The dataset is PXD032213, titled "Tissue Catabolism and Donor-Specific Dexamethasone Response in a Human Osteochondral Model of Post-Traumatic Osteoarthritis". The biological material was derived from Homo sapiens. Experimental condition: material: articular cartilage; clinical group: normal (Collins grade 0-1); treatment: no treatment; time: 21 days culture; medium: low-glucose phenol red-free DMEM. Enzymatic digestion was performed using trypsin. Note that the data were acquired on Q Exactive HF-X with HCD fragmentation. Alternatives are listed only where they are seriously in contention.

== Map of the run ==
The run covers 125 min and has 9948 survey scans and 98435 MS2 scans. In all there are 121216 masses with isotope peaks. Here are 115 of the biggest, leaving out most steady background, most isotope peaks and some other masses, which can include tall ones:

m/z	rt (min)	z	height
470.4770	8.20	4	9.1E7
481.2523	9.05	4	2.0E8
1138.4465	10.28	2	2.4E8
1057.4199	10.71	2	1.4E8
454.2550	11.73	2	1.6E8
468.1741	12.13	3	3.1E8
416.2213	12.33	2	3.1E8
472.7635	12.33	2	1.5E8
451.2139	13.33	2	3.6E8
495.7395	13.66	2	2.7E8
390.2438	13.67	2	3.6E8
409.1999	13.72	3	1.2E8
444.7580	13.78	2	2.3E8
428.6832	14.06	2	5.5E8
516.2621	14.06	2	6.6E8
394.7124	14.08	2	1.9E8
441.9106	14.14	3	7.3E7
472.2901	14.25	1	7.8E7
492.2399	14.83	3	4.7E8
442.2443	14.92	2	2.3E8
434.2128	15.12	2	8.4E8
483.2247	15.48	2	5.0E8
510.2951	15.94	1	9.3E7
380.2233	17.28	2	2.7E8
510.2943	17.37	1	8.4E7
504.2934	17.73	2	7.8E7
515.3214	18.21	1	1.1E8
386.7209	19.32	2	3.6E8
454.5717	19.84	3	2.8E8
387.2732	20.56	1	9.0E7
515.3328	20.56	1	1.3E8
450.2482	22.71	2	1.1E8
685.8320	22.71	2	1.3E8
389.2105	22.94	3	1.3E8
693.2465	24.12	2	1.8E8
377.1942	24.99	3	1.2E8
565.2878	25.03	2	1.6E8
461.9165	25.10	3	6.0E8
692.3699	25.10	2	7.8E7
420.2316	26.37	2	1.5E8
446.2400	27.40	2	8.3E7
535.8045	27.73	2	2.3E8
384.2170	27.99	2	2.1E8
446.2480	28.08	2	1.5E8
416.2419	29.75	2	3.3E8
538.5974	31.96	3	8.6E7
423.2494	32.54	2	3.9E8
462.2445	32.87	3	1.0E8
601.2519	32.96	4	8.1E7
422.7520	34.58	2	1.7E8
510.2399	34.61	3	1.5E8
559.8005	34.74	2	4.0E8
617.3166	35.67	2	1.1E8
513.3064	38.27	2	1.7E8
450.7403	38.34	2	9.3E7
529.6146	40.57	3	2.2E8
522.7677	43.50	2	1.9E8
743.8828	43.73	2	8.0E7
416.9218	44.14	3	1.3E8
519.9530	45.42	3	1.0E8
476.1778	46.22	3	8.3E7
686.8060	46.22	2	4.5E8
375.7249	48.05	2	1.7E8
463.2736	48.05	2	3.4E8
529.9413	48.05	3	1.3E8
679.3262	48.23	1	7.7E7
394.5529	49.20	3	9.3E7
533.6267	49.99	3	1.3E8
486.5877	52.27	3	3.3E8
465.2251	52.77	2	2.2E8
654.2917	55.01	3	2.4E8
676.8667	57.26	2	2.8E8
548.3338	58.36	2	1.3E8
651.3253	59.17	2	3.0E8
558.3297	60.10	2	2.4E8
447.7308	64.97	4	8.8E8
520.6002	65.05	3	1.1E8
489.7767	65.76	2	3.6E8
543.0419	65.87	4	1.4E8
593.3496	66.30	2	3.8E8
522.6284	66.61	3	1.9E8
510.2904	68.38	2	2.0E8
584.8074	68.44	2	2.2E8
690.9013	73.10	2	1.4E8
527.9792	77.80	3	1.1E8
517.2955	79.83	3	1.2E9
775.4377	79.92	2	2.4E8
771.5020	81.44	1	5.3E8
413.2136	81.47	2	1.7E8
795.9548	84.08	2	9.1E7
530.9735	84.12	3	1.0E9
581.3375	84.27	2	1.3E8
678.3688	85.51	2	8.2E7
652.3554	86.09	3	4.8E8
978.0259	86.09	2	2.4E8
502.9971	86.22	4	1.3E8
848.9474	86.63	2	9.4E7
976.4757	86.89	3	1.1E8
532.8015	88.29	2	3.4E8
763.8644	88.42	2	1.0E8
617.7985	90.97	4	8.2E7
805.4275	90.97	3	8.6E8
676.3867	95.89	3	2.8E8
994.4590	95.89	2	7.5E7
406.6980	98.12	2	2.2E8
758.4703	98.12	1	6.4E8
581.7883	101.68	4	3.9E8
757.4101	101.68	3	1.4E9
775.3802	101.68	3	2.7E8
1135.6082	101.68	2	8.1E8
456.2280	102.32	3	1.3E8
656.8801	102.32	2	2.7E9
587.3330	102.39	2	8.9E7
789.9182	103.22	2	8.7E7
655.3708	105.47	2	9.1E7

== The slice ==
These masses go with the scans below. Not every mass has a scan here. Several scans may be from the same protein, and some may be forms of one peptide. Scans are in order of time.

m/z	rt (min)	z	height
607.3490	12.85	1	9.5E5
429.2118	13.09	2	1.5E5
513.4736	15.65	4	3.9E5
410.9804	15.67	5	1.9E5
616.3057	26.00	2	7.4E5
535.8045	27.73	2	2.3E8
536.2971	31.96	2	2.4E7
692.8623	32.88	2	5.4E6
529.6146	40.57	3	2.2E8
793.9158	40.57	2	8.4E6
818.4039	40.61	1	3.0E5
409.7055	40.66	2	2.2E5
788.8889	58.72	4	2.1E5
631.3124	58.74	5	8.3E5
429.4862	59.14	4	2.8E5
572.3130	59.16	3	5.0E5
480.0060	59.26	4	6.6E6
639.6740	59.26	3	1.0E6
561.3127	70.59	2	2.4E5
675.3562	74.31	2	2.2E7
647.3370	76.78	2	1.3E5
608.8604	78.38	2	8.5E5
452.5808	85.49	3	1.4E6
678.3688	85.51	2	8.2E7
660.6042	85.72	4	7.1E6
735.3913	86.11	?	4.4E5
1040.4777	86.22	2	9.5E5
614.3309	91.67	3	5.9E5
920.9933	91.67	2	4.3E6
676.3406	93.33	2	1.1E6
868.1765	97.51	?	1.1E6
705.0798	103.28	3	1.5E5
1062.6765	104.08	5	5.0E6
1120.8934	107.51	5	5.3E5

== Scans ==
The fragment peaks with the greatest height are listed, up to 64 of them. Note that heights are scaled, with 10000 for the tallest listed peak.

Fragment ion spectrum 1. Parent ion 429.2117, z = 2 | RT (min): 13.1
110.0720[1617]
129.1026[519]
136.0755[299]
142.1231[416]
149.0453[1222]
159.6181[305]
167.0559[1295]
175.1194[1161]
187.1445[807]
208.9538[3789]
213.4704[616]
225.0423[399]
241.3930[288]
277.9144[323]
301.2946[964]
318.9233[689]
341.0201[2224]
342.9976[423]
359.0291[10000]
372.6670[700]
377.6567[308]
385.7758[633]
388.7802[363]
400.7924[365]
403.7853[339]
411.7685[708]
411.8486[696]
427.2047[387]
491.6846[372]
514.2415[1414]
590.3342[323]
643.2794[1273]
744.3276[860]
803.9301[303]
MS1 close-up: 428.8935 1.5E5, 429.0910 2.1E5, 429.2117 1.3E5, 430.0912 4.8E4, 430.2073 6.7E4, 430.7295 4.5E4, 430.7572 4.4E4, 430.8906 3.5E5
Fragment matches: y1 = 175.1194; y3 = 427.2047; y4 = 514.2415; y5 = 643.2794; y6 = 744.3276; y6^2+ = 372.6670; a2 = 187.1445; H immonium = 110.0720
Sequence: LTESHDR
ID confidence: 99%

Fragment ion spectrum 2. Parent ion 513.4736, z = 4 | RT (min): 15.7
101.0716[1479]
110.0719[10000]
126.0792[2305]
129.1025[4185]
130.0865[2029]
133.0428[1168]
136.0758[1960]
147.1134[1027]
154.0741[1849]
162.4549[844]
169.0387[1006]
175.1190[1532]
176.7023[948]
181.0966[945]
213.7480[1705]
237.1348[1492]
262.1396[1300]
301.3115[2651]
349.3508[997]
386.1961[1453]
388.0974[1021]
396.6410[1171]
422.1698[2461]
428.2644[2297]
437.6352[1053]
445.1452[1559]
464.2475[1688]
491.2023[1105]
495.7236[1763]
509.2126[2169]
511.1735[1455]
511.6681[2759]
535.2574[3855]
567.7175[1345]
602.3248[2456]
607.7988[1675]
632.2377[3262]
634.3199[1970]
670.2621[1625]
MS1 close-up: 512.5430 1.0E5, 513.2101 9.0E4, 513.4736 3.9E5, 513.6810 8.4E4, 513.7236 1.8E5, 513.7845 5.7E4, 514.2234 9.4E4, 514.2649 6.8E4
Fragment matches: y1 = 147.1134; y2 = 262.1396; y3 = 422.1698; y4 = 535.2574; y5 = 634.3199; y6^2+ = 386.1961; y10^2+ = 607.7988; y1-H2O = 129.1025; y1-NH3 = 130.0865; b8-H2O^2+ = 511.1735; b8-NH3^2+ = 511.6681; b9-H2O^2+ = 567.7175; b10-NH3^2+ = 632.2377; a1 = 101.0716; precursor-NH3^4+ = 509.2126; HV internal = 237.1348; H immonium = 110.0719; C(cam) immonium = 133.0428
Sequence: QNC[+57.0215]HC[+57.0215]HSDLQHVIC[+57.0215]DK
ID confidence: 90%

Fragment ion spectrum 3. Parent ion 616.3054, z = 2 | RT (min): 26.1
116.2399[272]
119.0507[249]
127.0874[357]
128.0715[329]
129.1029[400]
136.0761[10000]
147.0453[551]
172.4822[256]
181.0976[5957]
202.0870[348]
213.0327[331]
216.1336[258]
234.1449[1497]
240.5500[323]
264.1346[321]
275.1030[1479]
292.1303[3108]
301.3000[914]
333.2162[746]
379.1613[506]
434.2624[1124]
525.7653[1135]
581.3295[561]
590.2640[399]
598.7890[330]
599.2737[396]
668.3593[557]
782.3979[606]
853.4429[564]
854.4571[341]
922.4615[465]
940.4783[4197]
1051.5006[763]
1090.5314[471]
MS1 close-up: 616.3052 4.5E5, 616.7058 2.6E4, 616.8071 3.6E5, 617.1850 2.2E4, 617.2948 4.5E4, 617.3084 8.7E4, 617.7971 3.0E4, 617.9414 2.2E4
Fragment matches: y2 = 234.1449; y3 = 333.2162; y4 = 434.2624; y5 = 581.3295; y6 = 668.3593; y7 = 782.3979; y8 = 853.4429; y9 = 940.4783; b2 = 292.1303; b3 = 379.1613; y1-H2O = 129.1029; y2-H2O = 216.1336; y9-H2O = 922.4615; y10-NH3 = 1051.5006; y10-H2O^2+ = 525.7653; b2-NH3 = 275.1030; a2 = 264.1346; Y immonium = 136.0761
Sequence: YQSANSFTVSK
ID confidence: 99%

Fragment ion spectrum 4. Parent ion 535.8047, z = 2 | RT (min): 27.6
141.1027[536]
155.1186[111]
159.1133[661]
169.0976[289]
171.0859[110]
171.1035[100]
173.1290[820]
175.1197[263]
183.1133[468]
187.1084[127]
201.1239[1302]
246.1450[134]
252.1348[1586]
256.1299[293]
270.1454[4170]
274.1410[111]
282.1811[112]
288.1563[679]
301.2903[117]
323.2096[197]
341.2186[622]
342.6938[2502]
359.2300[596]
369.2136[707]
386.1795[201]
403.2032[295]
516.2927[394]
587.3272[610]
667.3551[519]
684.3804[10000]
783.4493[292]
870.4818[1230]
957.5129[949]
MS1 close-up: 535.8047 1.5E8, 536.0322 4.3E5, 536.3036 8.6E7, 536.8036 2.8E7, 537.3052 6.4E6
Fragment matches: y1 = 175.1197; y3 = 403.2032; y4 = 516.2927; y5 = 587.3272; y6 = 684.3804; y6^2+ = 342.6938; y7 = 783.4493; y8 = 870.4818; y9 = 957.5129; b2 = 201.1239; b3 = 288.1563; y3-NH3 = 386.1795; y6-NH3 = 667.3551; b2-H2O = 183.1133; b3-H2O = 270.1454; b4-H2O = 369.2136; a2 = 173.1290; PA-CO internal = 141.1027; SV-CO internal = 159.1133; PA internal = 169.0976; SV internal = 187.1084; SSV-H2O internal = 256.1299; SSV internal = 274.1410; PAI internal = 282.1811
Sequence: ISSVPAINNR
ID confidence: 99%

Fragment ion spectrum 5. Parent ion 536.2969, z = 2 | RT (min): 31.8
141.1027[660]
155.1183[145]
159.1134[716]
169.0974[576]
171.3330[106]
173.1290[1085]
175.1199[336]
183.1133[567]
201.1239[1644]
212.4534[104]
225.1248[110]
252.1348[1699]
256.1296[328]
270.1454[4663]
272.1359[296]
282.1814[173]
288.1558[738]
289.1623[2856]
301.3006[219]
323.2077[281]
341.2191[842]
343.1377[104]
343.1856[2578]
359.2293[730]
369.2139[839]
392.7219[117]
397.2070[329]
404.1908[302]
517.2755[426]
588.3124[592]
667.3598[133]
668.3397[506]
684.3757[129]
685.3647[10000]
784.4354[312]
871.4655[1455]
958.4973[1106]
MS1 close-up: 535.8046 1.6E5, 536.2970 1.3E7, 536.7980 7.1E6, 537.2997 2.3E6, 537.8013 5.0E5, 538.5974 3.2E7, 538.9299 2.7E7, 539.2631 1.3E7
Relative to scan 4, the neutral mass is about 0.98 Da heavier. Recurring here: that scan's b2, b3 and y1. Moved by the same mass, divided by the ion's charge: scan 4's y3 to 404.1908, y4 to 517.2755, y5 to 588.3124, y6 to 685.3647, y6^2+ to 343.1856.
Fragment matches: y1 = 175.1199; y2 = 289.1623; y3 = 404.1908; y4 = 517.2755; y5 = 588.3124; y6 = 685.3647; y6^2+ = 343.1856; y7 = 784.4354; y7^2+ = 392.7219; y8 = 871.4655; y9 = 958.4973; b2 = 201.1239; b3 = 288.1558; y2-NH3 = 272.1359; y6-NH3 = 668.3397; b2-H2O = 183.1133; b3-H2O = 270.1454; b4-H2O = 369.2139; a2 = 173.1290; PA-CO internal = 141.1027; PA internal = 169.0974; PAI internal = 282.1814; PAIN[+0.9840] internal = 397.2070
Sequence: ISSVPAIN[+0.9840]NR
ID confidence: 99%

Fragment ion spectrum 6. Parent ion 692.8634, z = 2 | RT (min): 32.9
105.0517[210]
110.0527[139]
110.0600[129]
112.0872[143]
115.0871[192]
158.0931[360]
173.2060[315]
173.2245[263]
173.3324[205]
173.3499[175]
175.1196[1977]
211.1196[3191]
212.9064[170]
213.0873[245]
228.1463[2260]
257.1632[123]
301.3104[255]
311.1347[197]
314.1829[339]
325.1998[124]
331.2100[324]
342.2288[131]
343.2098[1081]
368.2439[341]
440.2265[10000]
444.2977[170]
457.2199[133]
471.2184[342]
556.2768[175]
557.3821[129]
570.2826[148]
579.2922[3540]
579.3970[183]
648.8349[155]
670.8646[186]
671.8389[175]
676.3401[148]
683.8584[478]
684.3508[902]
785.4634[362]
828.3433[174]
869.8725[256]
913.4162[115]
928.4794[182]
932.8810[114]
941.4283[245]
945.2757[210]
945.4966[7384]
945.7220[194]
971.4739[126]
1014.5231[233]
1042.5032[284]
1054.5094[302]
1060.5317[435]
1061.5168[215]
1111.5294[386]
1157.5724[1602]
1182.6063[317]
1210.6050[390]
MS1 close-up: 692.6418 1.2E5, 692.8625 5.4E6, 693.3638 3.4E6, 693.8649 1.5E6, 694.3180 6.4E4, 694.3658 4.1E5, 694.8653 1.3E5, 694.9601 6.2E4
Fragment matches: y1 = 175.1196; y7 = 945.4966; y8 = 1060.5317; y9 = 1157.5724; y9^2+ = 579.2922; b2 = 228.1463; b3 = 325.1998; b4 = 440.2265; b10 = 1210.6050; y1-NH3 = 158.0931; y7-NH3 = 928.4794; y8-H2O = 1042.5032; y9-H2O^2+ = 570.2826; y10-NH3^2+ = 648.8349; b2-NH3 = 211.1196; a10 = 1182.6063; precursor-H2O^2+ = 683.8584; precursor-NH3^2+ = 684.3508; PD internal = 213.0873; QK internal = 257.1632; R-NH3 immonium = 112.0872
Sequence: ARPDNERQKDR
ID confidence: 90%

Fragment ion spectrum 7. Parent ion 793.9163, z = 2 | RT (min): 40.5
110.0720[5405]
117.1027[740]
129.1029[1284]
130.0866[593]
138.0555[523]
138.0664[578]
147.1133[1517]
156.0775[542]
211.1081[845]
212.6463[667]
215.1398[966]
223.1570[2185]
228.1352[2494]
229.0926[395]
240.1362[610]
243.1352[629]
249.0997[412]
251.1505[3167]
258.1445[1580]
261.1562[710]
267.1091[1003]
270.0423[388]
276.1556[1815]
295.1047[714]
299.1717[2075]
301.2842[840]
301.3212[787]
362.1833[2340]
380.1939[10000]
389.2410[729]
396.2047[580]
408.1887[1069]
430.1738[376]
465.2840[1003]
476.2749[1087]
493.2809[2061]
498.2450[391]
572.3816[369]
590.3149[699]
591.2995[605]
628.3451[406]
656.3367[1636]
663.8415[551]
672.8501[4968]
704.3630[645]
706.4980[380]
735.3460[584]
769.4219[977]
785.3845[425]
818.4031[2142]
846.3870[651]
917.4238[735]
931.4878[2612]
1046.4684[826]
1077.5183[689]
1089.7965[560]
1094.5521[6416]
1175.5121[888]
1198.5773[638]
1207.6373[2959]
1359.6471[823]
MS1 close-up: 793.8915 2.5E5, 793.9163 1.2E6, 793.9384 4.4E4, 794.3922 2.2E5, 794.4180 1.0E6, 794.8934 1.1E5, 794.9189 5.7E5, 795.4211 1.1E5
Fragment matches: y1 = 147.1133; y2 = 276.1556; y3 = 389.2410; y4 = 476.2749; y5 = 590.3149; y6 = 704.3630; y7 = 818.4031; y8 = 931.4878; y9 = 1094.5521; y10 = 1207.6373; y11^2+ = 672.8501; b2 = 243.1352; b3 = 380.1939; b4 = 493.2809; b5 = 656.3367; b6 = 769.4219; b10 = 1198.5773; y1-H2O = 129.1029; y1-NH3 = 130.0866; y2-H2O = 258.1445; y9-NH3 = 1077.5183; y11-H2O^2+ = 663.8415; b3-H2O = 362.1833; a2 = 215.1398; a4 = 465.2840; a5 = 628.3451; HL-CO internal = 223.1570; LN internal = 228.1352; NN internal = 229.0926; EH-H2O internal = 249.0997; HL internal = 251.1505; EH internal = 267.1091; H immonium = 110.0720
Sequence: LEHLYLNNNSIEK
ID confidence: 99%

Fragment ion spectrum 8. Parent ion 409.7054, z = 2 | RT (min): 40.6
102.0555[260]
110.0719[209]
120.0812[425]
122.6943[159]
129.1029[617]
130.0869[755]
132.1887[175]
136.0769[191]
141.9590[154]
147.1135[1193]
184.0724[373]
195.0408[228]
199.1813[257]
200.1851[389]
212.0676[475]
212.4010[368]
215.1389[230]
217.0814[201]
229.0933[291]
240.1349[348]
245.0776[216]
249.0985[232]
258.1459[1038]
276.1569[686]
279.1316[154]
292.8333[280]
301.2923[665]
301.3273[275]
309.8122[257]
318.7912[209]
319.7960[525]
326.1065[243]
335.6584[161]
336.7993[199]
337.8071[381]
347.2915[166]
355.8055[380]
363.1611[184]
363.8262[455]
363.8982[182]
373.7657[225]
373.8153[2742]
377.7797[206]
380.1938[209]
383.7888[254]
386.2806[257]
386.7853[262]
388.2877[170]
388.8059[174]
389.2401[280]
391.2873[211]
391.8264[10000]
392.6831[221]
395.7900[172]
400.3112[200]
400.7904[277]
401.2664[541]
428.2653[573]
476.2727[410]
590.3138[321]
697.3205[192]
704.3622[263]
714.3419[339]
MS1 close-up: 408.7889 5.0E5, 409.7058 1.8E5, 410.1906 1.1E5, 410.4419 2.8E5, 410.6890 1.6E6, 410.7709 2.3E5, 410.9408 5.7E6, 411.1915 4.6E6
Compared with scan 7, this peptide measures about 768.42 Da lighter. Shared peaks include scan 7's y1, y2, y3, y4, y5 and y6.
Fragment matches: y1 = 147.1135; y2 = 276.1569; y3 = 389.2401; y4 = 476.2727; y5 = 590.3138; y6 = 704.3622; b2 = 229.0933; y1-H2O = 129.1029; y1-NH3 = 130.0869; y2-H2O = 258.1459; b2-NH3 = 212.0676; b3-NH3 = 326.1065; E immonium = 102.0555
Sequence: NNNSIEK
ID confidence: 99%

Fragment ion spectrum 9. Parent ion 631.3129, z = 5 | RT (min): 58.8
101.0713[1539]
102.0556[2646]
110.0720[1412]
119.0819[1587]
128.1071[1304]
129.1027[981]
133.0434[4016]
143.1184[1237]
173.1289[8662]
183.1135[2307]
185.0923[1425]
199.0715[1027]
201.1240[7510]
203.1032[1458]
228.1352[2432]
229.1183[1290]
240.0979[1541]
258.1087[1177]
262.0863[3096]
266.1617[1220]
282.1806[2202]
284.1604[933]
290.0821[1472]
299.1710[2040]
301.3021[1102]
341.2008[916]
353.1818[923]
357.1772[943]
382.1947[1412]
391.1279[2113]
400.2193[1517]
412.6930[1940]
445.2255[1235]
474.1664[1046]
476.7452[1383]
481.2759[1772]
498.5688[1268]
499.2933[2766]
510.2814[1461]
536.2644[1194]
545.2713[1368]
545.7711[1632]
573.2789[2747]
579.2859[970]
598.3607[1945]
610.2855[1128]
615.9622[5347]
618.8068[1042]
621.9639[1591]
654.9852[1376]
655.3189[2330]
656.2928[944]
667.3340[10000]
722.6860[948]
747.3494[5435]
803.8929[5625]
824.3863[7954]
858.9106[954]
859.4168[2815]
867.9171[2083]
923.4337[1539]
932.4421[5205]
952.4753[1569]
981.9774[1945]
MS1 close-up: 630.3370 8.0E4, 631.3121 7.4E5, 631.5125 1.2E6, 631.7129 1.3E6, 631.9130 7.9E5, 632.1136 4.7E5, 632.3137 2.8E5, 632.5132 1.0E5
Fragment matches: y5 = 656.2928; y7 = 824.3863; y7^2+ = 412.6930; y8 = 952.4753; y8^2+ = 476.7452; y9^2+ = 545.2713; y10^2+ = 618.8068; y11^2+ = 667.3340; y11^3+ = 445.2255; y12^2+ = 747.3494; y12^3+ = 498.5688; y13^2+ = 803.8929; y13^3+ = 536.2644; y14^2+ = 867.9171; y15^2+ = 932.4421; y15^3+ = 621.9639; y16^2+ = 981.9774; y16^3+ = 654.9852; b2 = 201.1240; b5 = 499.2933; b6 = 598.3607; y14-H2O^2+ = 858.9106; y14-NH3^2+ = 859.4168; y15-H2O^2+ = 923.4337; b2-H2O = 183.1135; b3-H2O = 282.1806; b5-H2O = 481.2759; a2 = 173.1289; TT-H2O internal = 185.0923; TT internal = 203.1032; VQ internal = 228.1352; VE internal = 229.1183; EQ-H2O internal = 240.0979; EQ internal = 258.1087; TC[+57.0215] internal = 262.0863; HK internal = 266.1617; C[+57.0215]E internal = 290.0821; VQA internal = 299.1710; VEQ internal = 357.1772; TC[+57.0215]E internal = 391.1279; TVQA internal = 400.2193; PFHK internal = 510.2814; Q immonium = 101.0713; E immonium = 102.0556; H immonium = 110.0720; C(cam) immonium = 133.0434; y9^2+ M+1 = 545.7711; y16^3+ M+1 = 655.3189
Sequence: VTVQAVTC[+57.0215]ETTVEQLC[+57.0215]PFHKPASHC[+57.0215]PR
ID confidence: 99%

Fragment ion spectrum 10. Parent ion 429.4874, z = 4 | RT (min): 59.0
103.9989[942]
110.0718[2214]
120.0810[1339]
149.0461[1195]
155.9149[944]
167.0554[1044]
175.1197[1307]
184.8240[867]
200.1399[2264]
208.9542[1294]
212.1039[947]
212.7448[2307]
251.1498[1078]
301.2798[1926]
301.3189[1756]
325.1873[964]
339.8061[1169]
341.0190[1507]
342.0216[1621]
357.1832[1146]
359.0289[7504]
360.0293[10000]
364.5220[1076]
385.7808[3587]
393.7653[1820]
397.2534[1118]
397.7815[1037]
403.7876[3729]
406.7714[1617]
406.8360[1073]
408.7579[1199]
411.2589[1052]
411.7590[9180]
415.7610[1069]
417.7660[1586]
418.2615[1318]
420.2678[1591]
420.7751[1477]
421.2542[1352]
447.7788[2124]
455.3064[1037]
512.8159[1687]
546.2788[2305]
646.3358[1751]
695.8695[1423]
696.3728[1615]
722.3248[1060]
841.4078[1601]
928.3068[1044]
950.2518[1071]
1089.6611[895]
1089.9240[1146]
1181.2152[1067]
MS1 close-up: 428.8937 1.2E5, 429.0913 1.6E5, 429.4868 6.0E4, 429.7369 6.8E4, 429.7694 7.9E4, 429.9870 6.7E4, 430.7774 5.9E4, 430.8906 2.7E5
Fragment matches: y1 = 175.1197; y5^2+ = 357.1832; y6 = 841.4078; y8^2+ = 546.2788; y8^3+ = 364.5220; y10^2+ = 646.3358; y11^2+ = 695.8695; b2 = 212.1039; b3 = 325.1873; H immonium = 110.0718; y11^2+ M+1 = 696.3728
Sequence: PNLVSLHLQHC[+57.0215]QIR
ID confidence: 90%

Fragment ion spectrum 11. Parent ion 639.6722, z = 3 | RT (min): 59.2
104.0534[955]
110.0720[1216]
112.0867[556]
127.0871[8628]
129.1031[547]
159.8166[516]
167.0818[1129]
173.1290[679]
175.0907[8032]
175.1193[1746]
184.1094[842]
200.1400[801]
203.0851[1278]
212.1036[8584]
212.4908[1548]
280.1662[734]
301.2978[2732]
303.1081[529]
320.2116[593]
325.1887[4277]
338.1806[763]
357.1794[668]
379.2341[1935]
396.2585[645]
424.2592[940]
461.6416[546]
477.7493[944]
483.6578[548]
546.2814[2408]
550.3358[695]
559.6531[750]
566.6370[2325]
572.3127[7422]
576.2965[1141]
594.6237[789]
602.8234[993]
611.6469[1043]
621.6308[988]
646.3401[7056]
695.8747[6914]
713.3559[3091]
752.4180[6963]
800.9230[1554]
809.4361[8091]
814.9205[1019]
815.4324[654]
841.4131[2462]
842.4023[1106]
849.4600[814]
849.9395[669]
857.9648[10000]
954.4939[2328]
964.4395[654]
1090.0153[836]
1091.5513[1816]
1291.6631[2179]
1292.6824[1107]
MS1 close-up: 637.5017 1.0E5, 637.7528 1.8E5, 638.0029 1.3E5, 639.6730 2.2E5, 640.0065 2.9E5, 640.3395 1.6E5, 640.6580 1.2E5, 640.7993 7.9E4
Against scan 10, this peptide measures about 202.07 Da heavier. The peaks in common include scan 10's y1, y5^2+, y6, y8^2+, y10^2+ and y11^2+.
Fragment matches: y1 = 175.1193; y4 = 576.2965; y5^2+ = 357.1794; y6 = 841.4131; y7 = 954.4939; y7^2+ = 477.7493; y8 = 1091.5513; y8^2+ = 546.2814; y10 = 1291.6631; y10^2+ = 646.3401; y11^2+ = 695.8747; y12^2+ = 752.4180; y13^2+ = 809.4361; y14^2+ = 857.9648; y14^3+ = 572.3127; b2 = 203.0851; b7 = 713.3559; b11^2+ = 602.8234; y13-NH3^2+ = 800.9230; y14-NH3^2+ = 849.4600; a2 = 175.0907; PN-CO internal = 184.1094; PN internal = 212.1036; PNL internal = 325.1887; SLH internal = 338.1806; PNLV internal = 424.2592; M immonium = 104.0534; H immonium = 110.0720; R-NH3 immonium = 112.0867
Sequence: AMPNLVSLHLQHC[+57.0215]QIR
ID confidence: 99%

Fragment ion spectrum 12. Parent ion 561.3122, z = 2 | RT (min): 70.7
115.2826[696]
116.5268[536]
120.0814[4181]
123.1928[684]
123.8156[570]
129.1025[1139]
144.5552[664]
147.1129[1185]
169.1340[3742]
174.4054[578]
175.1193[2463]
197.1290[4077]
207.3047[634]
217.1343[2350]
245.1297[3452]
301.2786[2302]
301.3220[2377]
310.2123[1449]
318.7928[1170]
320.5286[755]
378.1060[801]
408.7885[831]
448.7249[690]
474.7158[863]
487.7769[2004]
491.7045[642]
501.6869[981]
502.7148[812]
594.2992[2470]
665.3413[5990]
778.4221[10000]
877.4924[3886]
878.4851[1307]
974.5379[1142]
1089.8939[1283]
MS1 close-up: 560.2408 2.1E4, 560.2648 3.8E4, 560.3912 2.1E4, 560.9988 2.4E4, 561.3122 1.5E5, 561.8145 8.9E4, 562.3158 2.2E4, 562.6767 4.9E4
Fragment matches: y1 = 175.1193; y5 = 594.2992; y6 = 665.3413; y7 = 778.4221; y8 = 877.4924; y9 = 974.5379; y9^2+ = 487.7769; b2 = 245.1297; a2 = 217.1343; PV-CO internal = 169.1340; PV internal = 197.1290; PVL internal = 310.2123; F immonium = 120.0814
Sequence: FPVLAANSFR
ID confidence: 99%

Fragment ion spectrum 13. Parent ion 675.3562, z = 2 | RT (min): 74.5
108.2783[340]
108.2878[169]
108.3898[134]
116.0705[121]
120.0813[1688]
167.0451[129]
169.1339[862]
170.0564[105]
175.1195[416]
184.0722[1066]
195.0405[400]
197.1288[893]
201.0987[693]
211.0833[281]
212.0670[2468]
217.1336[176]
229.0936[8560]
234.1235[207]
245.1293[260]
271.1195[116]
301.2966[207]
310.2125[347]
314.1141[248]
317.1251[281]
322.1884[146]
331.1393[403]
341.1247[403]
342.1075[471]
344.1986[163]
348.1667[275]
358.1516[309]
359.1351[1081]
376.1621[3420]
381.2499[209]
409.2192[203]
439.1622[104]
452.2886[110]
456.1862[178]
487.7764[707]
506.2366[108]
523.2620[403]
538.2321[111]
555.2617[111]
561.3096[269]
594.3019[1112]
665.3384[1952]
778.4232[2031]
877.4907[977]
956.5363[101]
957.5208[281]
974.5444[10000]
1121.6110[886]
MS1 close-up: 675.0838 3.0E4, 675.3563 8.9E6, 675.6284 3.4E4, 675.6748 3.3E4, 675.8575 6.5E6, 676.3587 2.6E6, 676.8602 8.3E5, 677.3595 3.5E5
Compared with scan 12, the neutral mass is about 228.09 Da heavier. Shared peaks include scan 12's y1, y5, y6, y7, y8, y9 and y9^2+.
Fragment matches: y1 = 175.1195; y2 = 322.1884; y3 = 409.2192; y4 = 523.2620; y5 = 594.3019; y6 = 665.3384; y7 = 778.4232; y8 = 877.4907; y9 = 974.5444; y9^2+ = 487.7764; y10 = 1121.6110; y10^2+ = 561.3096; b2 = 229.0936; b3 = 376.1621; y4-NH3 = 506.2366; y9-H2O = 956.5363; y9-NH3 = 957.5208; b2-H2O = 211.0833; b2-NH3 = 212.0670; b3-H2O = 358.1516; b3-NH3 = 359.1351; b4-NH3 = 456.1862; b5-NH3 = 555.2617; a2 = 201.0987; a3 = 348.1667; PV-CO internal = 169.1339; PV internal = 197.1288; FP-CO internal = 217.1336; FP internal = 245.1293; PVL internal = 310.2125; FPV internal = 344.1986; PVLA internal = 381.2499; PVLAA internal = 452.2886; F immonium = 120.0813
Sequence: NNFPVLAANSFR
ID confidence: 99%

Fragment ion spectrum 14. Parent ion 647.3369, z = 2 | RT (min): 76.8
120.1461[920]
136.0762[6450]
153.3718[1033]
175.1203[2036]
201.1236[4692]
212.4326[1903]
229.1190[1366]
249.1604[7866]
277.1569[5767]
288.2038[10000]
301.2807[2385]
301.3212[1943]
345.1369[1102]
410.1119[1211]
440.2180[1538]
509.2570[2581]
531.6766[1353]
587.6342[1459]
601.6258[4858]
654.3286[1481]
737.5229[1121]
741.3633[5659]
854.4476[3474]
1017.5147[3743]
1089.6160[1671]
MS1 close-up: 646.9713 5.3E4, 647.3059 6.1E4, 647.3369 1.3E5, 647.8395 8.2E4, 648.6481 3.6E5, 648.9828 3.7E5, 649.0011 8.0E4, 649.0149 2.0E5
Fragment matches: y1 = 175.1203; y2 = 288.2038; y5 = 654.3286; y6 = 741.3633; y7 = 854.4476; y8 = 1017.5147; y8^2+ = 509.2570; b2 = 277.1569; b3 = 440.2180; a2 = 249.1604; LS internal = 201.1236; DI internal = 229.1190; Y immonium = 136.0762
Sequence: YLYLSHNDIR
ID confidence: 99%

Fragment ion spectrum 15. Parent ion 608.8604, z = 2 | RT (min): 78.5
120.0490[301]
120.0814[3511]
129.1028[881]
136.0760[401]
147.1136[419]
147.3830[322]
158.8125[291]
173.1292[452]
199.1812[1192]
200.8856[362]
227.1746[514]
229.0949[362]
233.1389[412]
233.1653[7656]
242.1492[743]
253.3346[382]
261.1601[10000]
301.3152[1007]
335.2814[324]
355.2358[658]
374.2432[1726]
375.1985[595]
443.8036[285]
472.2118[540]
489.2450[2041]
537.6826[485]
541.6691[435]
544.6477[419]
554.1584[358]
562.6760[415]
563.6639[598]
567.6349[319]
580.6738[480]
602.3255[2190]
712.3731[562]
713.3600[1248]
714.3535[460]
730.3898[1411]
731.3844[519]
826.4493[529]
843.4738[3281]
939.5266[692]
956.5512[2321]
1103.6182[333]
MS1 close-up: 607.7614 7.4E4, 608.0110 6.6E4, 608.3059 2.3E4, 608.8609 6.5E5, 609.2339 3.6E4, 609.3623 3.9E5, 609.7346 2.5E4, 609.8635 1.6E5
Fragment matches: y1 = 147.1136; y3 = 375.1985; y4 = 489.2450; y5 = 602.3255; y6 = 730.3898; y7 = 843.4738; y9 = 1103.6182; b2 = 261.1601; b3 = 374.2432; b8 = 956.5512; y1-H2O = 129.1028; y4-NH3 = 472.2118; y6-NH3 = 713.3600; y7-NH3 = 826.4493; b8-NH3 = 939.5266; a2 = 233.1653; IL-CO internal = 199.1812; IL internal = 227.1746; NN internal = 229.0949; LQ internal = 242.1492; ILQ internal = 355.2358; F immonium = 120.0814
Sequence: LFILQLNNNK
ID confidence: 99%

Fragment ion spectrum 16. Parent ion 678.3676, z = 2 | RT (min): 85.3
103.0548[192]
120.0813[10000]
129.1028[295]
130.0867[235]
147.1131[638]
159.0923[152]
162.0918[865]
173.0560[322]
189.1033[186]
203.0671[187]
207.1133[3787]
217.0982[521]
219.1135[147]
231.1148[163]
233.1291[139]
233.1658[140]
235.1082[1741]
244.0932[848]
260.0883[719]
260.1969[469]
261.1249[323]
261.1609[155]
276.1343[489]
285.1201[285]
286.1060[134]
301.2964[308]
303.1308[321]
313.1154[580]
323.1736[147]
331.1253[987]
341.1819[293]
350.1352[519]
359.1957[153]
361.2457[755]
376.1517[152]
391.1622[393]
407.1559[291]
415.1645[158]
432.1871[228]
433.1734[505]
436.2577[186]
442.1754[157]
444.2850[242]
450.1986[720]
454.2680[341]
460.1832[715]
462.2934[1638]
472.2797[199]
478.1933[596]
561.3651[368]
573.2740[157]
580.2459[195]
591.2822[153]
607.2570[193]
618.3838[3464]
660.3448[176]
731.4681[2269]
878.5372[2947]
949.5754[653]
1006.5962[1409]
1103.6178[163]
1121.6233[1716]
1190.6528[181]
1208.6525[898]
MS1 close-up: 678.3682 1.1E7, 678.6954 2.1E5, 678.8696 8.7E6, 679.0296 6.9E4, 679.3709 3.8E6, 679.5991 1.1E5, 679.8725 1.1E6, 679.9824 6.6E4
Fragment matches: y1 = 147.1131; y2 = 260.1969; y3 = 361.2457; y4 = 462.2934; y5 = 561.3651; y6 = 618.3838; y7 = 731.4681; y8 = 878.5372; y9 = 949.5754; y10 = 1006.5962; y11 = 1121.6233; y12 = 1208.6525; b2 = 235.1082; b3 = 350.1352; b4 = 407.1559; b5 = 478.1933; y1-H2O = 129.1028; y1-NH3 = 130.0867; y4-H2O = 444.2850; y11-H2O = 1103.6178; y12-H2O = 1190.6528; b2-H2O = 217.0982; b5-H2O = 460.1832; b6-H2O = 607.2570; a2 = 207.1133; a5 = 450.1986; DG internal = 173.0560; SD internal = 203.0671; AF internal = 219.1135; FL-CO internal = 233.1658; DGA internal = 244.0932; SDG internal = 260.0883; FL internal = 261.1609; GAF internal = 276.1343; SDGA internal = 331.1253; GVTT internal = 359.1957; DGAF internal = 391.1622; F immonium = 120.0813
Sequence: FSDGAFLGVTTLK
ID confidence: 99%

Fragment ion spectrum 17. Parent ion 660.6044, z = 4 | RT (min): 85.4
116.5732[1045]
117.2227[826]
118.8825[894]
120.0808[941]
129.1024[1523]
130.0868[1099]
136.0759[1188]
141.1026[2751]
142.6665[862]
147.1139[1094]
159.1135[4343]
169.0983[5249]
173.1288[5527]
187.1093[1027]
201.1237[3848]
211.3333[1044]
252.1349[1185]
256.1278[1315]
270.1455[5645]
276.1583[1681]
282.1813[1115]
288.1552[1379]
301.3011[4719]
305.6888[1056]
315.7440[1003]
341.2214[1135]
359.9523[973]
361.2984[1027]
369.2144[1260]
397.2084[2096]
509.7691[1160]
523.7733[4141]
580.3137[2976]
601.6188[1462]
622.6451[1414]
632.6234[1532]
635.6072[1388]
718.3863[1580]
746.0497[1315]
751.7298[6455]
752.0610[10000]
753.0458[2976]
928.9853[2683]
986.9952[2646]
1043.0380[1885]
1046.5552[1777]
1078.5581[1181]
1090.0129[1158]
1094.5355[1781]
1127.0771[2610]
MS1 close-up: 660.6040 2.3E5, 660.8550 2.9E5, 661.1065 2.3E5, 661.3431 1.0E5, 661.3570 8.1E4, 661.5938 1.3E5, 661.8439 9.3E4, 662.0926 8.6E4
Compared with scan 5, this peptide measures about 1567.81 Da heavier. The peaks in common include that scan's b2 and b3. Shifted by that mass, divided by the ion's charge: scan 5's y6^2+ to 1127.0771 (y19^2+ here).
Fragment matches: y1 = 147.1139; y2 = 276.1583; y9 = 1094.5355; y15^2+ = 928.9853; y17^2+ = 1043.0380; y18^2+ = 1078.5581; y19^2+ = 1127.0771; y19^3+ = 751.7298; b2 = 201.1237; b3 = 288.1552; y1-H2O = 129.1024; y1-NH3 = 130.0868; b3-H2O = 270.1455; b4-H2O = 369.2144; a2 = 173.1288; PAI internal = 282.1813; PAIN[+0.9840] internal = 397.2084; Y immonium = 136.0759; y19^3+ M+1 = 752.0610
Sequence: ISSVPAIN[+0.9840]NRLEHLYLNNNSIEK
ID confidence: 80%
Competing matches: ISSVPAINN[+0.9840]RLEHLYLNNNSIEK, 5%
The doubt is over which residue is modified.

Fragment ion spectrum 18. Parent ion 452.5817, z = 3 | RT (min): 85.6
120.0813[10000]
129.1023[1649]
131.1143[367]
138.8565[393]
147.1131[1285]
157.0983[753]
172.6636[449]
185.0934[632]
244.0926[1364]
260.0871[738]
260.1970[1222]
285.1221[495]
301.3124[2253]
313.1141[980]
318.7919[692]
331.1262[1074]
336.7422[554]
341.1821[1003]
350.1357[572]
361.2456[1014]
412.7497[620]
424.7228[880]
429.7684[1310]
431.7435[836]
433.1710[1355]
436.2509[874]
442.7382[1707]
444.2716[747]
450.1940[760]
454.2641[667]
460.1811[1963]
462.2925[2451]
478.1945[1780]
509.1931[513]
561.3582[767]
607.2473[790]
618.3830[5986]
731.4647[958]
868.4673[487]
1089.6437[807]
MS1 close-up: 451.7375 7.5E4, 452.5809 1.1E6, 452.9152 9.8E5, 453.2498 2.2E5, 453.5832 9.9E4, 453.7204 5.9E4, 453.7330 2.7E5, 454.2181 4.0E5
Same neutral mass as scan 16, in a different charge state and at about the same time. The peaks in common include scan 16's b5, y1, y2, y3, y4, y5, y6 and y7.
Fragment matches: y1 = 147.1131; y2 = 260.1970; y3 = 361.2456; y4 = 462.2925; y5 = 561.3582; y6 = 618.3830; y7 = 731.4647; b3 = 350.1357; b5 = 478.1945; y1-H2O = 129.1023; b5-H2O = 460.1811; b6-H2O = 607.2473; GV internal = 157.0983; DGA internal = 244.0926; SDG internal = 260.0871; SDGA internal = 331.1262; F immonium = 120.0813
Sequence: FSDGAFLGVTTLK
ID confidence: 99%

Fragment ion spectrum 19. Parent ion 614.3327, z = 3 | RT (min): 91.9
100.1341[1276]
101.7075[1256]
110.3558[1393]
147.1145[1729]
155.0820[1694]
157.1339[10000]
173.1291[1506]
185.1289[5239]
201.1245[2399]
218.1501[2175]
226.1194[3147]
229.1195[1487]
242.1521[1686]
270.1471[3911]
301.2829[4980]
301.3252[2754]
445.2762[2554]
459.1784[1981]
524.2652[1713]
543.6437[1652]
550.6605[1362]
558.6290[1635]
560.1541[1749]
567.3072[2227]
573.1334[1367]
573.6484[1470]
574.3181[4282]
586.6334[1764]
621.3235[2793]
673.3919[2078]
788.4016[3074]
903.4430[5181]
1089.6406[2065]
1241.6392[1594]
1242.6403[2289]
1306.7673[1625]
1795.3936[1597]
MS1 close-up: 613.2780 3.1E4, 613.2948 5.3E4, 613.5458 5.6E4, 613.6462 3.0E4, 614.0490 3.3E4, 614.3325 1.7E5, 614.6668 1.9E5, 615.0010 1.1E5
Fragment matches: y1 = 147.1145; y2 = 218.1501; y4 = 445.2762; y5 = 574.3181; y6 = 673.3919; y8 = 903.4430; y12 = 1241.6392; y12^2+ = 621.3235; b2 = 185.1289; y2-NH3 = 201.1245; a2 = 157.1339; PG internal = 155.0820; QP internal = 226.1194; LD internal = 229.1195; LQ internal = 242.1521; y12 M+1 = 1242.6403
Sequence: ALSSLQPGALDDVENLAK
ID confidence: 99%

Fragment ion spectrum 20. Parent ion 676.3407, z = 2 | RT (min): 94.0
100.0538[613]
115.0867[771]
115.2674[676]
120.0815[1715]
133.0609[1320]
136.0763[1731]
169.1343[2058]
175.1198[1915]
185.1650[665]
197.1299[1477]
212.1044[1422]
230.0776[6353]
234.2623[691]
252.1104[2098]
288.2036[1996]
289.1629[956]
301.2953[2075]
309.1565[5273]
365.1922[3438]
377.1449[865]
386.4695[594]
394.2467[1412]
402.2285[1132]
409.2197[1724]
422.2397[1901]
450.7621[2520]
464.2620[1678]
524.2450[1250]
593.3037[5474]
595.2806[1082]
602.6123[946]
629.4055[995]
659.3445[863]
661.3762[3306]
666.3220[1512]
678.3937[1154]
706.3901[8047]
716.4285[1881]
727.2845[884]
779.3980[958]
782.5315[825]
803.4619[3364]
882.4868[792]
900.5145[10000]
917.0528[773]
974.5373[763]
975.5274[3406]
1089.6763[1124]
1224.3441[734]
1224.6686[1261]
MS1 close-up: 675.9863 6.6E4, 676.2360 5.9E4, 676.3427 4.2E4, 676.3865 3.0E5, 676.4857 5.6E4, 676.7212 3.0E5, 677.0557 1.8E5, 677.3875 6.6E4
Fragment matches: y1 = 175.1198; y3 = 409.2197; y4 = 524.2450; y5 = 595.2806; y6 = 666.3220; y7 = 779.3980; y9 = 975.5274; b2 = 230.0776; b3 = 377.1449; F immonium = 120.0815
Sequence: NN[+0.9840]FPVLAAN[+0.9840]SFR
ID confidence: 55%
Competing matches: N[+0.9840]NFPVLAAN[+0.9840]SFR, 45%
The doubt is over which residue is modified.

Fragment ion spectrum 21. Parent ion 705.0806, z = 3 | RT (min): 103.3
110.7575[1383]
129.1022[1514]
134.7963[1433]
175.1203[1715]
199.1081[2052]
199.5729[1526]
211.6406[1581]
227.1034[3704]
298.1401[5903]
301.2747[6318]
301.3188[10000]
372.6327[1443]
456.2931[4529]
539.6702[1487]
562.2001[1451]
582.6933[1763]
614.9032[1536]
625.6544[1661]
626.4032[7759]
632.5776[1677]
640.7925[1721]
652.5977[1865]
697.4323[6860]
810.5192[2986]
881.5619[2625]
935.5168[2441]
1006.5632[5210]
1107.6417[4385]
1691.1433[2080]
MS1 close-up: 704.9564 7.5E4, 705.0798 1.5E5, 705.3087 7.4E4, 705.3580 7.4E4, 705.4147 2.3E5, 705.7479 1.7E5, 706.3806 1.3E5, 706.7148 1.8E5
Fragment matches: y1 = 175.1203; y4 = 456.2931; y6 = 626.4032; y7 = 697.4323; y8 = 810.5192; y9 = 881.5619; y11 = 1107.6417; b9 = 935.5168; b10 = 1006.5632; PE-CO internal = 199.1081; PE internal = 227.1034; APE internal = 298.1401
Sequence: LSHNALSVLAPEALAGLPALR
ID confidence: 90%

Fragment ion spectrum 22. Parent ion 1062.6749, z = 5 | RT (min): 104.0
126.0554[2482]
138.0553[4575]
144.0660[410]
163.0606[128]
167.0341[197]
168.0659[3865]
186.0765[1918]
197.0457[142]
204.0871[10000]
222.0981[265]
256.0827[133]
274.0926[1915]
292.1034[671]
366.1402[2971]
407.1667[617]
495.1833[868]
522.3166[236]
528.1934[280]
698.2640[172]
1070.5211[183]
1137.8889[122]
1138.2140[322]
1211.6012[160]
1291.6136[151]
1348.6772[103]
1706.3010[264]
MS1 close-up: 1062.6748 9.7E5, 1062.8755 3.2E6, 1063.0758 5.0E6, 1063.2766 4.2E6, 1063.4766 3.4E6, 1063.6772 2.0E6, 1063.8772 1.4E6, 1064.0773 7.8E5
Fragment matches: no ion series assigned
Sequence: unknown

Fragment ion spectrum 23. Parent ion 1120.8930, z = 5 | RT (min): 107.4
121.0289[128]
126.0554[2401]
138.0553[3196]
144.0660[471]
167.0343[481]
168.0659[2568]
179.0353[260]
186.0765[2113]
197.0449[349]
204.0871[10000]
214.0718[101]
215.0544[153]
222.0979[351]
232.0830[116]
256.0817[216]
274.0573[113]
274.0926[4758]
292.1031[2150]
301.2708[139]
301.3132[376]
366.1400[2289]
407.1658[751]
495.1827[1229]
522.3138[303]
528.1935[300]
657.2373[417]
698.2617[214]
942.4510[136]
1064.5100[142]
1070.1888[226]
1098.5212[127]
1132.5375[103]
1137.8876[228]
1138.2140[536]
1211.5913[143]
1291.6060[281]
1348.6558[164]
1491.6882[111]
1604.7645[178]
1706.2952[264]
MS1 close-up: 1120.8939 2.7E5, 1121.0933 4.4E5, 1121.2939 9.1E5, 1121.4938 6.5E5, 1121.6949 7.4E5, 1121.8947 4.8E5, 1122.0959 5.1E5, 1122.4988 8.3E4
Fragment matches: no ion series assigned
Sequence: unknown

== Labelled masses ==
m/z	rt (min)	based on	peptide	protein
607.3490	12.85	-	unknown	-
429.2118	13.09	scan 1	LTESHDR	HTRA1
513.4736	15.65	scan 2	QNC[+57.0215]HC[+57.0215]HSDLQHVIC[+57.0215]DK	CHAD
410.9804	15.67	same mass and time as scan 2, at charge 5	QNC[+57.0215]HC[+57.0215]HSDLQHVIC[+57.0215]DK	CHAD
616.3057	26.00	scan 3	YQSANSFTVSK	CRISPLD1
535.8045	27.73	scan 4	ISSVPAINNR	PRELP
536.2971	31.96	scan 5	ISSVPAIN[+0.9840]NR	PRELP
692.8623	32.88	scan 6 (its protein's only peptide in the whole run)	ARPDNERQKDR	TRAF3IP1 (rests on one peptide)
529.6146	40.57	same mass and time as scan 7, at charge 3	LEHLYLNNNSIEK	PRELP
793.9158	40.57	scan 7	LEHLYLNNNSIEK	PRELP
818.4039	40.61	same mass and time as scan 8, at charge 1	NNNSIEK	PRELP
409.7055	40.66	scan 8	NNNSIEK	PRELP
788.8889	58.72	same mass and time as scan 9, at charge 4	VTVQAVTC[+57.0215]ETTVEQLC[+57.0215]PFHKPASHC[+57.0215]PR	CRISPLD1
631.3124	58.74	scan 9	VTVQAVTC[+57.0215]ETTVEQLC[+57.0215]PFHKPASHC[+57.0215]PR	CRISPLD1
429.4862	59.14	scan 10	PNLVSLHLQHC[+57.0215]QIR	CHAD
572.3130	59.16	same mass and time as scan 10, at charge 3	PNLVSLHLQHC[+57.0215]QIR	CHAD
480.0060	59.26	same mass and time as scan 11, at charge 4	AMPNLVSLHLQHC[+57.0215]QIR	CHAD
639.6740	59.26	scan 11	AMPNLVSLHLQHC[+57.0215]QIR	CHAD
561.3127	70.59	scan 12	FPVLAANSFR	CHAD
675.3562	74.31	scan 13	NNFPVLAANSFR	CHAD
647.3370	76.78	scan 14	YLYLSHNDIR	CHAD
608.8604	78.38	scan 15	LFILQLNNNK	CHAD
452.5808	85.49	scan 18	FSDGAFLGVTTLK	CHAD
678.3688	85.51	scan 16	FSDGAFLGVTTLK	CHAD
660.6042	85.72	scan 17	ISSVPAIN[+0.9840]NRLEHLYLNNNSIEK (site uncertain)	PRELP
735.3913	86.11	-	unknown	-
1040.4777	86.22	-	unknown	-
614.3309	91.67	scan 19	ALSSLQPGALDDVENLAK	CHAD
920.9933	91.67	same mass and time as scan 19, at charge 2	ALSSLQPGALDDVENLAK	CHAD
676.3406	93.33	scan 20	NN[+0.9840]FPVLAAN[+0.9840]SFR (site uncertain)	CHAD
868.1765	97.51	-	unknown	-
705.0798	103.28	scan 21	LSHNALSVLAPEALAGLPALR	CHADL
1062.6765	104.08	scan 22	unknown	-
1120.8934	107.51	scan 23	unknown	-

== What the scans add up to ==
- Scans 2, 10, 11, 12, 13, 14, 15, 16, 18, 19 and 20: 9 peptides of Chondroadherin (CHAD, O15335). These scans cover residues 25-40, 61-88, 103-112, 149-158, 182-199 and 259-271 of its 359 residues.
- Scans 3 and 9: 2 peptides of Cysteine-rich secretory protein LCCL domain-containing 1 (CRISPLD1, Q9H336). These scans cover residues 378-415 of its 500 residues.
- Scans 4, 5, 7, 8 and 17: 4 peptides of Prolargin (PRELP, P51888). These scans cover residues 303-325 of its 382 residues.